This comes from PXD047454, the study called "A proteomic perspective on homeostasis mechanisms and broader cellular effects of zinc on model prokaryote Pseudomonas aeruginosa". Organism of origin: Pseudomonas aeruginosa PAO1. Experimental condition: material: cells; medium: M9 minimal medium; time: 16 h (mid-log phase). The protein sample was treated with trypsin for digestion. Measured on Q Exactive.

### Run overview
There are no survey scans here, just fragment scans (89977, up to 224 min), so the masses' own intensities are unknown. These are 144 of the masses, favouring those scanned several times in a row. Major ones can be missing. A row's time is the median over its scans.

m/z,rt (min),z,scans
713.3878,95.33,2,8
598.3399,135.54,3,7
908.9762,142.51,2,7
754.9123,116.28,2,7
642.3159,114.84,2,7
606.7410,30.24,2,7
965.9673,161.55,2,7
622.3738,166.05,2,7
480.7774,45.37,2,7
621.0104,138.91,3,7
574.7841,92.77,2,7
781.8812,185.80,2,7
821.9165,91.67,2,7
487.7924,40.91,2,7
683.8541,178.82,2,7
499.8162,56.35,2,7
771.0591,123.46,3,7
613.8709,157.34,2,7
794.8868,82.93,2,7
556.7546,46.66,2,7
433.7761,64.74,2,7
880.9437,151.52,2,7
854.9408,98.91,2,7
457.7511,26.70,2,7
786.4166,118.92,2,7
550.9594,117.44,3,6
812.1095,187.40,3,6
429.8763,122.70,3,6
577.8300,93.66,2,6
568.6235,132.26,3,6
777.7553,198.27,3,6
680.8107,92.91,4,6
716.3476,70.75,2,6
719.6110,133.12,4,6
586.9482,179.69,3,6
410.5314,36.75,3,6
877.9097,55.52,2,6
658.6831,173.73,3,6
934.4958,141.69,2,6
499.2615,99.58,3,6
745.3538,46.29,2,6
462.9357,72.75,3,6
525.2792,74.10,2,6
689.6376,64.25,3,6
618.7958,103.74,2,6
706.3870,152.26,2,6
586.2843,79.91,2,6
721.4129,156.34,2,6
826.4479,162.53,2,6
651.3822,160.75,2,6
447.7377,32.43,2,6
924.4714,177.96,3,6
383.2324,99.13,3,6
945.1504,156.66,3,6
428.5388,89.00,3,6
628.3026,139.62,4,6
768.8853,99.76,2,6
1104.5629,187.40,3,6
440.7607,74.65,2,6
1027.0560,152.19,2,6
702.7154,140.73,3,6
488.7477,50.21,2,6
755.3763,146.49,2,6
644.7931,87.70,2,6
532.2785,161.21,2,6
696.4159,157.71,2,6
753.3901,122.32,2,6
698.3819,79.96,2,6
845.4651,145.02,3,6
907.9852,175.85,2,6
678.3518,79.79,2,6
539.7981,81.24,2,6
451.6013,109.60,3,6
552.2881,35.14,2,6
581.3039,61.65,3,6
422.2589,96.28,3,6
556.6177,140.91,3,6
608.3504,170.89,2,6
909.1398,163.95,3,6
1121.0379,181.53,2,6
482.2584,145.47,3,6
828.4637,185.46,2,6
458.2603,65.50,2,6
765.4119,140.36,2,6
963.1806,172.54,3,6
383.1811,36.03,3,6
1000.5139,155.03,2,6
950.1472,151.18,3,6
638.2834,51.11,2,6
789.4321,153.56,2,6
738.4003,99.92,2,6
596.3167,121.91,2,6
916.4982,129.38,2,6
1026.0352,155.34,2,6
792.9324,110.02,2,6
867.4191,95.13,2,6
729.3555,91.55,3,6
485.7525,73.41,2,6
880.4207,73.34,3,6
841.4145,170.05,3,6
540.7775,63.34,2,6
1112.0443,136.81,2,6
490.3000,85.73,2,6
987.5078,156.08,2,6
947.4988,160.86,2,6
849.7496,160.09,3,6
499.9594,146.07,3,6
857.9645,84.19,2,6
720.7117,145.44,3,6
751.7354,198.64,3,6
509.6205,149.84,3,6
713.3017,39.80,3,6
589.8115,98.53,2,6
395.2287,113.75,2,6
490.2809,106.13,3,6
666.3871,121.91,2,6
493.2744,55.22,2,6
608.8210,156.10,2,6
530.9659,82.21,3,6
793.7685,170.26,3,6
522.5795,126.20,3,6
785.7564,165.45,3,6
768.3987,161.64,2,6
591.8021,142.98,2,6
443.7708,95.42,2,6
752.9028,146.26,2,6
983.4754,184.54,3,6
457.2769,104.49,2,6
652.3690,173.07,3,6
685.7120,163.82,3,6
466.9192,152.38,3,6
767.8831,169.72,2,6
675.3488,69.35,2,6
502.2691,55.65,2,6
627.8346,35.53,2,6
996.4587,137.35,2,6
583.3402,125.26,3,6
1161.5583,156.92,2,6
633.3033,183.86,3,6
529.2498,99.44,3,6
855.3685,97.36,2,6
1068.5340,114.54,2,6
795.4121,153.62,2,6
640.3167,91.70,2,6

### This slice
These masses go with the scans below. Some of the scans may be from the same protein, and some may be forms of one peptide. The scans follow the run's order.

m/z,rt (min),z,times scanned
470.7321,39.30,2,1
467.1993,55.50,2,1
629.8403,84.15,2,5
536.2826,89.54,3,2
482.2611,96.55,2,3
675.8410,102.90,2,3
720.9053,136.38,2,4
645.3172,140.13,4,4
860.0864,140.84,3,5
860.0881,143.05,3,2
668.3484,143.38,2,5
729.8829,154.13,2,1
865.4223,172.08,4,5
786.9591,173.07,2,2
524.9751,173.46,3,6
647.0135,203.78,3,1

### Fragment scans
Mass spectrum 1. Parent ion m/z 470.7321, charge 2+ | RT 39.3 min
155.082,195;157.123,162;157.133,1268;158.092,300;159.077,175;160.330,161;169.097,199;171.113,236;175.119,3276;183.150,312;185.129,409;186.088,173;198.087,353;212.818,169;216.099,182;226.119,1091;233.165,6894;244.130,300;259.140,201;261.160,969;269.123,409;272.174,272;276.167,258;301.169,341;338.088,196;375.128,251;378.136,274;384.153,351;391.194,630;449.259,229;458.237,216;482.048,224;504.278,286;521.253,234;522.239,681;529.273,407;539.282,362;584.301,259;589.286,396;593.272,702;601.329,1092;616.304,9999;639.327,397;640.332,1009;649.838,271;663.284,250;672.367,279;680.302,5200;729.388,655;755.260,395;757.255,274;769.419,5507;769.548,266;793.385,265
Top hit: FISAM(ox)AER (confident)
Peak labels:
155.082,195 n/a;157.123,162 n/a;157.133,1268 n/a;158.092,300 y1-NH3;159.077,175 n/a;160.330,161 n/a;169.097,199 n/a;171.113,236 n/a;175.119,3276 y1;183.150,312 n/a;185.129,409 n/a;186.088,173 n/a;198.087,353 n/a;212.818,169 n/a;216.099,182 n/a;226.119,1091 n/a;233.165,6894 a2;244.130,300 n/a;259.140,201 n/a;261.160,969 b2;269.123,409 n/a;272.174,272 n/a;276.167,258 n/a;301.169,341 n/a;338.088,196 n/a;375.128,251 n/a;378.136,274 n/a;384.153,351 n/a;391.194,630 n/a;449.259,229 n/a;458.237,216 y4-CH4SO;482.048,224 n/a;504.278,286 n/a;521.253,234 n/a;522.239,681 y4;529.273,407 y5-CH4SO;539.282,362 n/a;584.301,259 n/a;589.286,396 n/a;593.272,702 y5;601.329,1092 n/a;616.304,9999 y6-CH4SO;639.327,397 n/a;640.332,1009 n/a;649.838,271 n/a;663.284,250 n/a;672.367,279 n/a;680.302,5200 y6;729.388,655 y7-CH4SO;755.260,395 n/a;757.255,274 n/a;769.419,5507 n/a;769.548,266 n/a;793.385,265 y7

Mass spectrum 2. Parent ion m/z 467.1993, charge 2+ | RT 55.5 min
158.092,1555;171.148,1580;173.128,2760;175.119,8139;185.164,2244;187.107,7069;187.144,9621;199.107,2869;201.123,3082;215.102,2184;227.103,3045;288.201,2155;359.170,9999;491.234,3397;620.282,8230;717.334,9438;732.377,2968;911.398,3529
Top hit: unknown

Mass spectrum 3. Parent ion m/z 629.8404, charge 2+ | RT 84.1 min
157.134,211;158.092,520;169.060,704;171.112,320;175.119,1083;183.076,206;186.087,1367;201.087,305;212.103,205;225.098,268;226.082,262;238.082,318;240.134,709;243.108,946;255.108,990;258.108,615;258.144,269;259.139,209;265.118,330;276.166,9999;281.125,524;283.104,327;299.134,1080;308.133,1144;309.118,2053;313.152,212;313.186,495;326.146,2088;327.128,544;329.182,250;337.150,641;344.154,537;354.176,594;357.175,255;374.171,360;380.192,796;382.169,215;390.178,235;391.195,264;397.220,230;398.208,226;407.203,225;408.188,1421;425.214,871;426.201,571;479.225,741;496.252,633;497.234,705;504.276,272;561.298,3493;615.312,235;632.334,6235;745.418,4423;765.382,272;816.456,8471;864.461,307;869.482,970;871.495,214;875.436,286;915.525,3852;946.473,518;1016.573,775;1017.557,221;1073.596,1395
Top hit: ANGTVAIAGIDTR (confident)
Peak labels:
157.134,211 n/a;158.092,520 a2;169.060,704 b2-NH3;171.112,320 int(VA);175.119,1083 y1;183.076,206 n/a;186.087,1367 b2;201.087,305 n/a;212.103,205 n/a;225.098,268 b3-H2O;226.082,262 b3-NH3;238.082,318 n/a;240.134,709 int(GTV-H2O);243.108,946 b3;255.108,990 n/a;258.108,615 n/a;258.144,269 int(GTV);259.139,209 y2-NH3;265.118,330 n/a;276.166,9999 y2;281.125,524 n/a;283.104,327 n/a;299.134,1080 n/a;308.133,1144 n/a;309.118,2053 n/a;313.152,212 n/a;313.186,495 int(AIAG);326.146,2088 b4-H2O;327.128,544 b4-NH3;329.182,250 int(GTVA);337.150,641 n/a;344.154,537 b4;354.176,594 n/a;357.175,255 int(AGID);374.171,360 y3-NH3;380.192,796 n/a;382.169,215 n/a;390.178,235 n/a;391.195,264 y3;397.220,230 n/a;398.208,226 n/a;407.203,225 n/a;408.188,1421 n/a;425.214,871 b5-H2O;426.201,571 b5-NH3;479.225,741 n/a;496.252,633 b6-H2O;497.234,705 b6-NH3;504.276,272 y4;561.298,3493 y5;615.312,235 y6-NH3;632.334,6235 y6;745.418,4423 y7;765.382,272 n/a;816.456,8471 y8;864.461,307 n/a;869.482,970 n/a;871.495,214 n/a;875.436,286 n/a;915.525,3852 y9;946.473,518 n/a;1016.573,775 y10;1017.557,221 n/a;1073.596,1395 y11

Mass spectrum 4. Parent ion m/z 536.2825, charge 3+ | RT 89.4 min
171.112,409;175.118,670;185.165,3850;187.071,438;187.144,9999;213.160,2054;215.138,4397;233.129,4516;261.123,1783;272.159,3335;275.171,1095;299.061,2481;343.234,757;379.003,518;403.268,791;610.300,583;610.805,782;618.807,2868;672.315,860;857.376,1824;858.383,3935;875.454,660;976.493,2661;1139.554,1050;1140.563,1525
Top hit: TLGVPYTDEDIKGAK (confident)
Peak labels:
171.112,409 int(LG);175.118,670 n/a;185.165,3850 n/a;187.071,438 n/a;187.144,9999 a2;213.160,2054 n/a;215.138,4397 b2;233.129,4516 int(PY-CO);261.123,1783 int(PY);272.159,3335 b3;275.171,1095 y3;299.061,2481 n/a;343.234,757 n/a;379.003,518 n/a;403.268,791 y4;610.300,583 y11-NH3²⁺;610.805,782 y11-NH3²⁺ iso1;618.807,2868 y11²⁺;672.315,860 n/a;857.376,1824 n/a;858.383,3935 n/a;875.454,660 n/a;976.493,2661 y9;1139.554,1050 y10;1140.563,1525 n/a

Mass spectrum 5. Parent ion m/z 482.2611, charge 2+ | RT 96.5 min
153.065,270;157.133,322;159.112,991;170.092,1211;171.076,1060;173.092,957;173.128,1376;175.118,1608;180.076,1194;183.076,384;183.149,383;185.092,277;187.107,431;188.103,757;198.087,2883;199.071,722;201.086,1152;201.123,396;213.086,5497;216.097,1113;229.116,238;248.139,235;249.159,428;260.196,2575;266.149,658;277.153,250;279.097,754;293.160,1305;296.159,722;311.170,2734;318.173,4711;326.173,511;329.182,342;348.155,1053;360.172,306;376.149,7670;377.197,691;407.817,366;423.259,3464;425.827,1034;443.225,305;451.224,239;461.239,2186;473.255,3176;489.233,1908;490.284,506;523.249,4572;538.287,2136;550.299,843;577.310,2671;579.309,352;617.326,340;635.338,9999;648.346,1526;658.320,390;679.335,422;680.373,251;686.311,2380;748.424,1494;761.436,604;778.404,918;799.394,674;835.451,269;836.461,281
Top hit: QSLPDYLK (confident)
Peak labels:
153.065,270 n/a;157.133,322 n/a;159.112,991 n/a;170.092,1211 n/a;171.076,1060 n/a;173.092,957 n/a;173.128,1376 int(SL-CO);175.118,1608 n/a;180.076,1194 n/a;183.076,384 n/a;183.149,383 n/a;185.092,277 int(PD-CO);187.107,431 n/a;188.103,757 a2;198.087,2883 b2-H2O;199.071,722 b2-NH3;201.086,1152 n/a;201.123,396 int(SL);213.086,5497 int(PD);216.097,1113 b2;229.116,238 n/a;248.139,235 n/a;249.159,428 int(YL-CO);260.196,2575 y2;266.149,658 n/a;277.153,250 int(YL);279.097,754 int(DY);293.160,1305 n/a;296.159,722 n/a;311.170,2734 b3-H2O;318.173,4711 y5²⁺;326.173,511 n/a;329.182,342 b3;348.155,1053 n/a;360.172,306 n/a;376.149,7670 int(PDY);377.197,691 n/a;407.817,366 n/a;423.259,3464 y3;425.827,1034 n/a;443.225,305 n/a;451.224,239 n/a;461.239,2186 n/a;473.255,3176 prec-H2O²⁺;489.233,1908 int(LPDY);490.284,506 n/a;523.249,4572 b5-H2O;538.287,2136 y4;550.299,843 n/a;577.310,2671 n/a;579.309,352 n/a;617.326,340 y5-H2O;635.338,9999 y5;648.346,1526 n/a;658.320,390 n/a;679.335,422 n/a;680.373,251 n/a;686.311,2380 b6-H2O;748.424,1494 y6;761.436,604 n/a;778.404,918 n/a;799.394,674 b7-H2O;835.451,269 y7;836.461,281 y7 iso1

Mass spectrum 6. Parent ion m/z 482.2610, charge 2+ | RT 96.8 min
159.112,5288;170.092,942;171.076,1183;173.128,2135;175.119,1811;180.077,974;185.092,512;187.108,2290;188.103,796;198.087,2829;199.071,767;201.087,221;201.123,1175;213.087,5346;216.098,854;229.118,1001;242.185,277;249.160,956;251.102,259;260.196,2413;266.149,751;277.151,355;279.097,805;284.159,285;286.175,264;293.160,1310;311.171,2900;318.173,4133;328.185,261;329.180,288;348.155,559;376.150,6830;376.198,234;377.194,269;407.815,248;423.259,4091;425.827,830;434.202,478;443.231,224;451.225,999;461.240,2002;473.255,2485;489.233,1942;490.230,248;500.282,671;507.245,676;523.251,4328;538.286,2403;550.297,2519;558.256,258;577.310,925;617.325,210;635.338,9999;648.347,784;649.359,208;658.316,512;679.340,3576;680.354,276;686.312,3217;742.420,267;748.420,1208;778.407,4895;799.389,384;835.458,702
The same precursor as scan 5 and at about the same time. The peaks in common include that scan's b3, y2, y3, y4, y5, y5²⁺, y6 and y7.
Top hit: QSLPDYLK (confident)
Peak labels:
159.112,5288 n/a;170.092,942 n/a;171.076,1183 n/a;173.128,2135 int(SL-CO);175.119,1811 n/a;180.077,974 n/a;185.092,512 int(PD-CO);187.108,2290 n/a;188.103,796 a2;198.087,2829 b2-H2O;199.071,767 b2-NH3;201.087,221 n/a;201.123,1175 int(SL);213.087,5346 int(PD);216.098,854 b2;229.118,1001 n/a;242.185,277 y2-H2O;249.160,956 n/a;251.102,259 int(DY-CO);260.196,2413 y2;266.149,751 n/a;277.151,355 n/a;279.097,805 int(DY);284.159,285 n/a;286.175,264 n/a;293.160,1310 n/a;311.171,2900 b3-H2O;318.173,4133 y5²⁺;328.185,261 n/a;329.180,288 b3;348.155,559 n/a;376.150,6830 int(PDY);376.198,234 n/a;377.194,269 n/a;407.815,248 n/a;423.259,4091 y3;425.827,830 n/a;434.202,478 n/a;443.231,224 n/a;451.225,999 n/a;461.240,2002 n/a;473.255,2485 prec-H2O²⁺;489.233,1942 int(LPDY);490.230,248 n/a;500.282,671 n/a;507.245,676 n/a;523.251,4328 b5-H2O;538.286,2403 y4;550.297,2519 n/a;558.256,258 n/a;577.310,925 n/a;617.325,210 y5-H2O;635.338,9999 y5;648.347,784 n/a;649.359,208 n/a;658.316,512 n/a;679.340,3576 n/a;680.354,276 n/a;686.312,3217 b6-H2O;742.420,267 n/a;748.420,1208 y6;778.407,4895 n/a;799.389,384 b7-H2O;835.458,702 y7

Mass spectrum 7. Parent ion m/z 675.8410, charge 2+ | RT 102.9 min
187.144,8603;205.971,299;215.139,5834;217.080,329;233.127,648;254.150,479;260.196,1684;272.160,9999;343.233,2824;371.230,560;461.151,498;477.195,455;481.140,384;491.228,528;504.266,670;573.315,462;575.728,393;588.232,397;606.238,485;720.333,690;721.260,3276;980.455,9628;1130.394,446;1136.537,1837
Relative to scan 4, the neutral mass is about 256.16 Da lighter. The peaks in common include that scan's b2 and b3. Shifted by that mass: scan 4's y9 to 720.33 (y6 here).
Top hit: TLGVPYTDEDIK (confident)
Peak labels:
187.144,8603 a2;205.971,299 n/a;215.139,5834 b2;217.080,329 int(TD);233.127,648 n/a;254.150,479 b3-H2O;260.196,1684 y2;272.160,9999 b3;343.233,2824 a4;371.230,560 b4;461.151,498 int(TDED);477.195,455 int(PYTD);481.140,384 n/a;491.228,528 n/a;504.266,670 y4;573.315,462 n/a;575.728,393 n/a;588.232,397 n/a;606.238,485 int(PYTDE);720.333,690 y6;721.260,3276 n/a;980.455,9628 y8;1130.394,446 n/a;1136.537,1837 y10

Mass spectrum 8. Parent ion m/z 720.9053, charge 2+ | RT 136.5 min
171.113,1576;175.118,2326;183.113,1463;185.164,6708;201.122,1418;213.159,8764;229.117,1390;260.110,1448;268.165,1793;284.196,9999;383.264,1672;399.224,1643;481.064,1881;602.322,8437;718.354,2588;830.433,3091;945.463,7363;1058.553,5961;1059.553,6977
Top hit: LVAVLDLDSPSVGR (confident)
Peak labels:
171.113,1576 int(VA);175.118,2326 y1;183.113,1463 n/a;185.164,6708 a2;201.122,1418 int(LD-CO);213.159,8764 b2;229.117,1390 int(LD);260.110,1448 n/a;268.165,1793 n/a;284.196,9999 b3;383.264,1672 b4;399.224,1643 int(AVLD);481.064,1881 n/a;602.322,8437 y6;718.354,2588 n/a;830.433,3091 y8;945.463,7363 y9;1058.553,5961 y10;1059.553,6977 y10 iso1

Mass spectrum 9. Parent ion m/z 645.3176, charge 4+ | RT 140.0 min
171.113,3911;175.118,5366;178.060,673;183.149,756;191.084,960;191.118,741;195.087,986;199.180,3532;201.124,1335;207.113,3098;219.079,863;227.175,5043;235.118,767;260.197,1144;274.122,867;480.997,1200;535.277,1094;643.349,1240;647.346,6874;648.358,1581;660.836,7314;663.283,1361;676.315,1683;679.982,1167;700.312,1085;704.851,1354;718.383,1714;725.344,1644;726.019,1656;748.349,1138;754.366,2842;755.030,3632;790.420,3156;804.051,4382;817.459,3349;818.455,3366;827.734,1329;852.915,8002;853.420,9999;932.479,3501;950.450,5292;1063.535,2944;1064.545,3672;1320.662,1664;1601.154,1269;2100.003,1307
Top hit: VAFSFQGHPEASPGPHDVAPLFDR (fairly confident)
Peak labels:
171.113,3911 b2;175.118,5366 y1;178.060,673 n/a;183.149,756 n/a;191.084,960 n/a;191.118,741 n/a;195.087,986 n/a;199.180,3532 n/a;201.124,1335 n/a;207.113,3098 n/a;219.079,863 n/a;227.175,5043 n/a;235.118,767 n/a;260.197,1144 n/a;274.122,867 n/a;480.997,1200 n/a;535.277,1094 y9²⁺;643.349,1240 n/a;647.346,6874 y5;648.358,1581 n/a;660.836,7314 y12²⁺;663.283,1361 n/a;676.315,1683 y19³⁺;679.982,1167 n/a;700.312,1085 n/a;704.851,1354 n/a;718.383,1714 y6;725.344,1644 y20³⁺;726.019,1656 n/a;748.349,1138 n/a;754.366,2842 y21³⁺;755.030,3632 n/a;790.420,3156 n/a;804.051,4382 n/a;817.459,3349 y7;818.455,3366 y7 iso1;827.734,1329 n/a;852.915,8002 y16²⁺;853.420,9999 y16²⁺ iso1;932.479,3501 y8;950.450,5292 n/a;1063.535,2944 n/a;1064.545,3672 n/a;1320.662,1664 y12;1601.154,1269 n/a;2100.003,1307 n/a

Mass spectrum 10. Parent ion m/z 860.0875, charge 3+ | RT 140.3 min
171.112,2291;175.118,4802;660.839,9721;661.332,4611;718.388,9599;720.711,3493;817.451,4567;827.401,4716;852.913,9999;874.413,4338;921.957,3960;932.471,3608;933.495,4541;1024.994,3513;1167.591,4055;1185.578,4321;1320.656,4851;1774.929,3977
The same neutral mass as scan 9, in a different charge state and at about the same time. Recurring here: scan 9's b2, y1, y6, y7, y8, y12, y12²⁺ and y16²⁺.
Top hit: VAFSFQGHPEASPGPHDVAPLFDR (fairly confident)
Peak labels:
171.112,2291 b2;175.118,4802 y1;660.839,9721 y12²⁺;661.332,4611 n/a;718.388,9599 y6;720.711,3493 n/a;817.451,4567 y7;827.401,4716 n/a;852.913,9999 y16²⁺;874.413,4338 b8;921.957,3960 n/a;932.471,3608 y8;933.495,4541 n/a;1024.994,3513 n/a;1167.591,4055 n/a;1185.578,4321 n/a;1320.656,4851 y12;1774.929,3977 n/a

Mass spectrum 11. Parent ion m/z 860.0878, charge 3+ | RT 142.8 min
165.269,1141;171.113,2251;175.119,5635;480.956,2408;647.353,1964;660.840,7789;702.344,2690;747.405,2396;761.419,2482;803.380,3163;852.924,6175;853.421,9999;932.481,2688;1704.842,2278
The same neutral mass as scan 9, at another charge, but 3 min later. Shared peaks include scan 9's b2, y1, y5, y8, y12²⁺ and y16²⁺.
Top hit: VAFSFQGHPEASPGPHDVAPLFDR (fairly confident)
Peak labels:
165.269,1141 n/a;171.113,2251 b2;175.119,5635 y1;480.956,2408 n/a;647.353,1964 y5;660.840,7789 y12²⁺;702.344,2690 n/a;747.405,2396 n/a;761.419,2482 n/a;803.380,3163 n/a;852.924,6175 y16²⁺;853.421,9999 y16²⁺ iso1;932.481,2688 y8;1704.842,2278 y16

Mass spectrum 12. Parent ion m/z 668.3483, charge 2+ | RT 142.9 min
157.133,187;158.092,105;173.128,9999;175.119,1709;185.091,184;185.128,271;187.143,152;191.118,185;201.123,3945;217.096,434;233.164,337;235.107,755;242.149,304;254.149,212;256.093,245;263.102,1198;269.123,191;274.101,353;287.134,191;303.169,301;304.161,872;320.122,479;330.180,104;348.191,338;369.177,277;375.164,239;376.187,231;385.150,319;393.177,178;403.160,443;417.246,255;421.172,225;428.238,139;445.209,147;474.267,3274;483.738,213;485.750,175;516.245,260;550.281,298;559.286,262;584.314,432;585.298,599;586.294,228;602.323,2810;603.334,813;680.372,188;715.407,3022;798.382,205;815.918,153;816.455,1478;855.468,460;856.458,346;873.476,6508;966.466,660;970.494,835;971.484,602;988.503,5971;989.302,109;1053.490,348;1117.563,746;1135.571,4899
Top hit: SLFDGTLQGIER (confident)
Peak labels:
157.133,187 n/a;158.092,105 y1-NH3;173.128,9999 a2;175.119,1709 y1;185.091,184 n/a;185.128,271 n/a;187.143,152 n/a;191.118,185 n/a;201.123,3945 b2;217.096,434 n/a;233.164,337 n/a;235.107,755 int(FD-CO);242.149,304 int(LQ);254.149,212 n/a;256.093,245 int(DGT-H2O);263.102,1198 int(FD);269.123,191 n/a;274.101,353 int(DGT);287.134,191 y2-NH3;303.169,301 n/a;304.161,872 y2;320.122,479 int(FDG);330.180,104 b3-H2O;348.191,338 b3;369.177,277 n/a;375.164,239 n/a;376.187,231 int(LFD);385.150,319 n/a;393.177,178 n/a;403.160,443 n/a;417.246,255 y3;421.172,225 int(FDGT);428.238,139 y8-H2O²⁺;445.209,147 b4-H2O;474.267,3274 y4;483.738,213 n/a;485.750,175 y9-H2O²⁺;516.245,260 n/a;550.281,298 n/a;559.286,262 y10-H2O²⁺;584.314,432 y5-H2O;585.298,599 y5-NH3;586.294,228 n/a;602.323,2810 y5;603.334,813 n/a;680.372,188 n/a;715.407,3022 y6;798.382,205 n/a;815.918,153 n/a;816.455,1478 y7;855.468,460 y8-H2O;856.458,346 y8-NH3;873.476,6508 y8;966.466,660 n/a;970.494,835 y9-H2O;971.484,602 y9-NH3;988.503,5971 y9;989.302,109 n/a;1053.490,348 n/a;1117.563,746 y10-H2O;1135.571,4899 y10

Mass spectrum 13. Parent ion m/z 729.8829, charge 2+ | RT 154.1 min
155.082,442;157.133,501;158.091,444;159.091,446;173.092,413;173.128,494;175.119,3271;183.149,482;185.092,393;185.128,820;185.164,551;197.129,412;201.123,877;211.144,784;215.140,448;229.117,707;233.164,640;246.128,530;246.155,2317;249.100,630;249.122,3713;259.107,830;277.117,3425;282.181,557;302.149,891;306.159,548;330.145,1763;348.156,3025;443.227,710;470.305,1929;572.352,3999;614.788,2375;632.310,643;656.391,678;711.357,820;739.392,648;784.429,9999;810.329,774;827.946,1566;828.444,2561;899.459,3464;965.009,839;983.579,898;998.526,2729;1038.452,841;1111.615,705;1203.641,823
Top hit: EFALVDPDGNLLR (confident)
Peak labels:
155.082,442 n/a;157.133,501 int(AL-CO);158.091,444 y1-NH3;159.091,446 n/a;173.092,413 n/a;173.128,494 n/a;175.119,3271 y1;183.149,482 n/a;185.092,393 n/a;185.128,820 int(AL);185.164,551 n/a;197.129,412 n/a;201.123,877 n/a;211.144,784 n/a;215.140,448 n/a;229.117,707 n/a;233.164,640 n/a;246.128,530 n/a;246.155,2317 n/a;249.100,630 n/a;249.122,3713 a2;259.107,830 b2-H2O;277.117,3425 b2;282.181,557 n/a;302.149,891 n/a;306.159,548 n/a;330.145,1763 b3-H2O;348.156,3025 b3;443.227,710 b4-H2O;470.305,1929 n/a;572.352,3999 y5;614.788,2375 n/a;632.310,643 n/a;656.391,678 n/a;711.357,820 n/a;739.392,648 n/a;784.429,9999 y7;810.329,774 n/a;827.946,1566 n/a;828.444,2561 n/a;899.459,3464 y8;965.009,839 n/a;983.579,898 n/a;998.526,2729 y9;1038.452,841 n/a;1111.615,705 y10;1203.641,823 n/a

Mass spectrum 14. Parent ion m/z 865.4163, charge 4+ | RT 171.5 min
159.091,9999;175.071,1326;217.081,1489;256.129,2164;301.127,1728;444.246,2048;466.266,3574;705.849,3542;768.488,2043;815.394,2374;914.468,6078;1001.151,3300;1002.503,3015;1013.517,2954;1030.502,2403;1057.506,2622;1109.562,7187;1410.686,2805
Top hit: SSVWNLESDSHPEIPAGELPYHVVAYDYGVK (tentative)
Peak labels:
159.091,9999 immonium W;175.071,1326 b2;217.081,1489 int(ES);256.129,2164 b3-H2O;301.127,1728 int(WN);444.246,2048 n/a;466.266,3574 y4;705.849,3542 y12²⁺;768.488,2043 n/a;815.394,2374 y7;914.468,6078 y8;1001.151,3300 n/a;1002.503,3015 n/a;1013.517,2954 y9;1030.502,2403 n/a;1057.506,2622 n/a;1109.562,7187 n/a;1410.686,2805 y12

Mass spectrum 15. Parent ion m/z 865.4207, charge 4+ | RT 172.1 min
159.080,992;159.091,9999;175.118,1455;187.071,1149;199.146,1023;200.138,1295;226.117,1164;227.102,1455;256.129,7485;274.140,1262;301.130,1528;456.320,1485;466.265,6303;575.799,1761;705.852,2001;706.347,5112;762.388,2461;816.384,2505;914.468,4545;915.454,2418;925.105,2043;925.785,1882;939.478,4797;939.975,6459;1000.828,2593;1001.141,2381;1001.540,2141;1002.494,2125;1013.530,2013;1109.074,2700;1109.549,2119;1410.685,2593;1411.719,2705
Top hit: SSVWNLESDSHPEIPAGELPYHVVAYDYGVK (fairly confident)
Peak labels:
159.080,992 n/a;159.091,9999 immonium W;175.118,1455 n/a;187.071,1149 int(GE);199.146,1023 int(VV);200.138,1295 n/a;226.117,1164 int(PAG);227.102,1455 int(PE);256.129,7485 b3-H2O;274.140,1262 b3;301.130,1528 int(WN);456.320,1485 n/a;466.265,6303 y4;575.799,1761 y10²⁺;705.852,2001 y12²⁺;706.347,5112 n/a;762.388,2461 y13²⁺;816.384,2505 b7;914.468,4545 y8;915.454,2418 n/a;925.105,2043 n/a;925.785,1882 n/a;939.478,4797 y17²⁺;939.975,6459 y17²⁺ iso1;1000.828,2593 n/a;1001.141,2381 n/a;1001.540,2141 n/a;1002.494,2125 n/a;1013.530,2013 y9;1109.074,2700 y20²⁺;1109.549,2119 n/a;1410.685,2593 y12;1411.719,2705 n/a

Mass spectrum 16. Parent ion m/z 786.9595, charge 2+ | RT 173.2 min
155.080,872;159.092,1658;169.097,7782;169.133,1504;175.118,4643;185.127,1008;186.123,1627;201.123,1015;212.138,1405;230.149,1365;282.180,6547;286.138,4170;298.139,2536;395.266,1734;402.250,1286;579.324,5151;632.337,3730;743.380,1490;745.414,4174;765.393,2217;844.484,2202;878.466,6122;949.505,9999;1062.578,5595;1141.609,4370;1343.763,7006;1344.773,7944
Top hit: TKPAILALADGSIFR (confident)
Peak labels:
155.080,872 n/a;159.092,1658 n/a;169.097,7782 int(PA);169.133,1504 n/a;175.118,4643 y1;185.127,1008 int(AI);186.123,1627 n/a;201.123,1015 int(SI);212.138,1405 b2-H2O;230.149,1365 b2;282.180,6547 int(PAI);286.138,4170 n/a;298.139,2536 n/a;395.266,1734 int(PAIL);402.250,1286 n/a;579.324,5151 y5;632.337,3730 n/a;743.380,1490 n/a;745.414,4174 n/a;765.393,2217 y7;844.484,2202 n/a;878.466,6122 y8;949.505,9999 y9;1062.578,5595 y10;1141.609,4370 n/a;1343.763,7006 y13;1344.773,7944 y13 iso1
Another precursor seems to contribute: GDIVAIDGKDMTPAEVLTELNR (3+, m/z 786.41): 286.14 (b3); 632.34 (y5); 745.41 (y6); 844.48 (y7); 1141.61 (y10)

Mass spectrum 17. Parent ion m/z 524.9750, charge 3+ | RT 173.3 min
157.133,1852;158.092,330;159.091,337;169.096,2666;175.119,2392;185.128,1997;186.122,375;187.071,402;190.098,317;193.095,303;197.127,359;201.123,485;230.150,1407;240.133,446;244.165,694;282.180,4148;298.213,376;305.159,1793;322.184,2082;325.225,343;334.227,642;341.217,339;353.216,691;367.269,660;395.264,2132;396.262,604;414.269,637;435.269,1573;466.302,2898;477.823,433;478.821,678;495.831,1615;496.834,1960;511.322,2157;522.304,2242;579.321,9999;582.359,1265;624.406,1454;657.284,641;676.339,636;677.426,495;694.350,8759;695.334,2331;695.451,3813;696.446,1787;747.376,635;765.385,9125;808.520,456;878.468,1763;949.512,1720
The same neutral mass as scan 16, in a different charge state and at about the same time. Recurring here: that scan's b2, y1, y5, y7, y8 and y9.
Top hit: TKPAILALADGSIFR (confident)
Peak labels:
157.133,1852 int(AI-CO);158.092,330 y1-NH3;159.091,337 n/a;169.096,2666 int(PA);175.119,2392 y1;185.128,1997 int(AI);186.122,375 n/a;187.071,402 int(AD);190.098,317 n/a;193.095,303 n/a;197.127,359 n/a;201.123,485 int(SI);230.150,1407 b2;240.133,446 n/a;244.165,694 n/a;282.180,4148 int(PAI);298.213,376 int(AIL);305.159,1793 y2-NH3;322.184,2082 y2;325.225,343 n/a;334.227,642 n/a;341.217,339 n/a;353.216,691 n/a;367.269,660 n/a;395.264,2132 int(PAIL);396.262,604 n/a;414.269,637 n/a;435.269,1573 y3;466.302,2898 int(PAILA);477.823,433 n/a;478.821,678 n/a;495.831,1615 n/a;496.834,1960 n/a;511.322,2157 b5;522.304,2242 y4;579.321,9999 y5;582.359,1265 n/a;624.406,1454 b6;657.284,641 n/a;676.339,636 y6-H2O;677.426,495 b7-H2O;694.350,8759 y6;695.334,2331 n/a;695.451,3813 b7;696.446,1787 n/a;747.376,635 y7-H2O;765.385,9125 y7;808.520,456 b8;878.468,1763 y8;949.512,1720 y9

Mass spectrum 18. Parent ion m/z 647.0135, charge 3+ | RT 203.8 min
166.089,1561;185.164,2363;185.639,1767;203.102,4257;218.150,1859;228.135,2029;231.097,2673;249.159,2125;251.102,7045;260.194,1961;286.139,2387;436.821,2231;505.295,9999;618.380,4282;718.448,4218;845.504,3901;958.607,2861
Top hit: TEMDAVVAYLQVLGTSIK as its M+1 isotope (fairly confident)
Peak labels:
166.089,1561 n/a;185.164,2363 n/a;185.639,1767 n/a;203.102,4257 a2;218.150,1859 n/a;228.135,2029 int(QV);231.097,2673 b2;249.159,2125 n/a;251.102,7045 n/a;260.194,1961 y2;286.139,2387 int(DAV);436.821,2231 n/a;505.295,9999 y5;618.380,4282 y6;718.448,4218 n/a;845.504,3901 y8;958.607,2861 n/a

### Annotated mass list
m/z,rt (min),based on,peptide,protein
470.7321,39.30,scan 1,FISAM(ox)AER,carA
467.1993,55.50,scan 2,unassigned,-
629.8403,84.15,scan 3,ANGTVAIAGIDTR,carA
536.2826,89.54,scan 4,TLGVPYTDEDIKGAK,ccoO2
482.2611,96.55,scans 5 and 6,QSLPDYLK,carA
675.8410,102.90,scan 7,TLGVPYTDEDIK,ccoO2
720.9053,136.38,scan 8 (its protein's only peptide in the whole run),LVAVLDLDSPSVGR,GAF domain-containing protein (Q9I021) (rests on one peptide)
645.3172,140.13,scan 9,VAFSFQGHPEASPGPHDVAPLFDR,carA
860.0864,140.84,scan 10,VAFSFQGHPEASPGPHDVAPLFDR,carA
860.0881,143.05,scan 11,VAFSFQGHPEASPGPHDVAPLFDR,carA
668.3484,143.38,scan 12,SLFDGTLQGIER,carA
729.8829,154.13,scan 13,EFALVDPDGNLLR,Bleomycin resistance protein (Q9HZ97)
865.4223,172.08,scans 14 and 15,SSVWNLESDSHPEIPAGELPYHVVAYDYGVK,carA
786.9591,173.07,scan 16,TKPAILALADGSIFR,carA
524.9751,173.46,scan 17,TKPAILALADGSIFR,carA
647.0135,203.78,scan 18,TEMDAVVAYLQVLGTSIK as its M+1 isotope,ccoO2

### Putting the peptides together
- Scans 1, 3, 5, 6, 9, 10, 11, 12, 15, 16 and 17: 7 peptides of Carbamoyl phosphate synthase small chain (carA, P38098). These scans cover residues 2-16, 96-116, 172-202, 331-342 and 346-377 of its 378 residues. Scan 14 may belong here too.
- Scans 4, 7 and 18: 3 peptides of Cytochrome c oxidase, cbb3-type, CcoO subunit (ccoO2, Q9I3G1). These scans cover residues 161-175 and 182-199 of its 202 residues.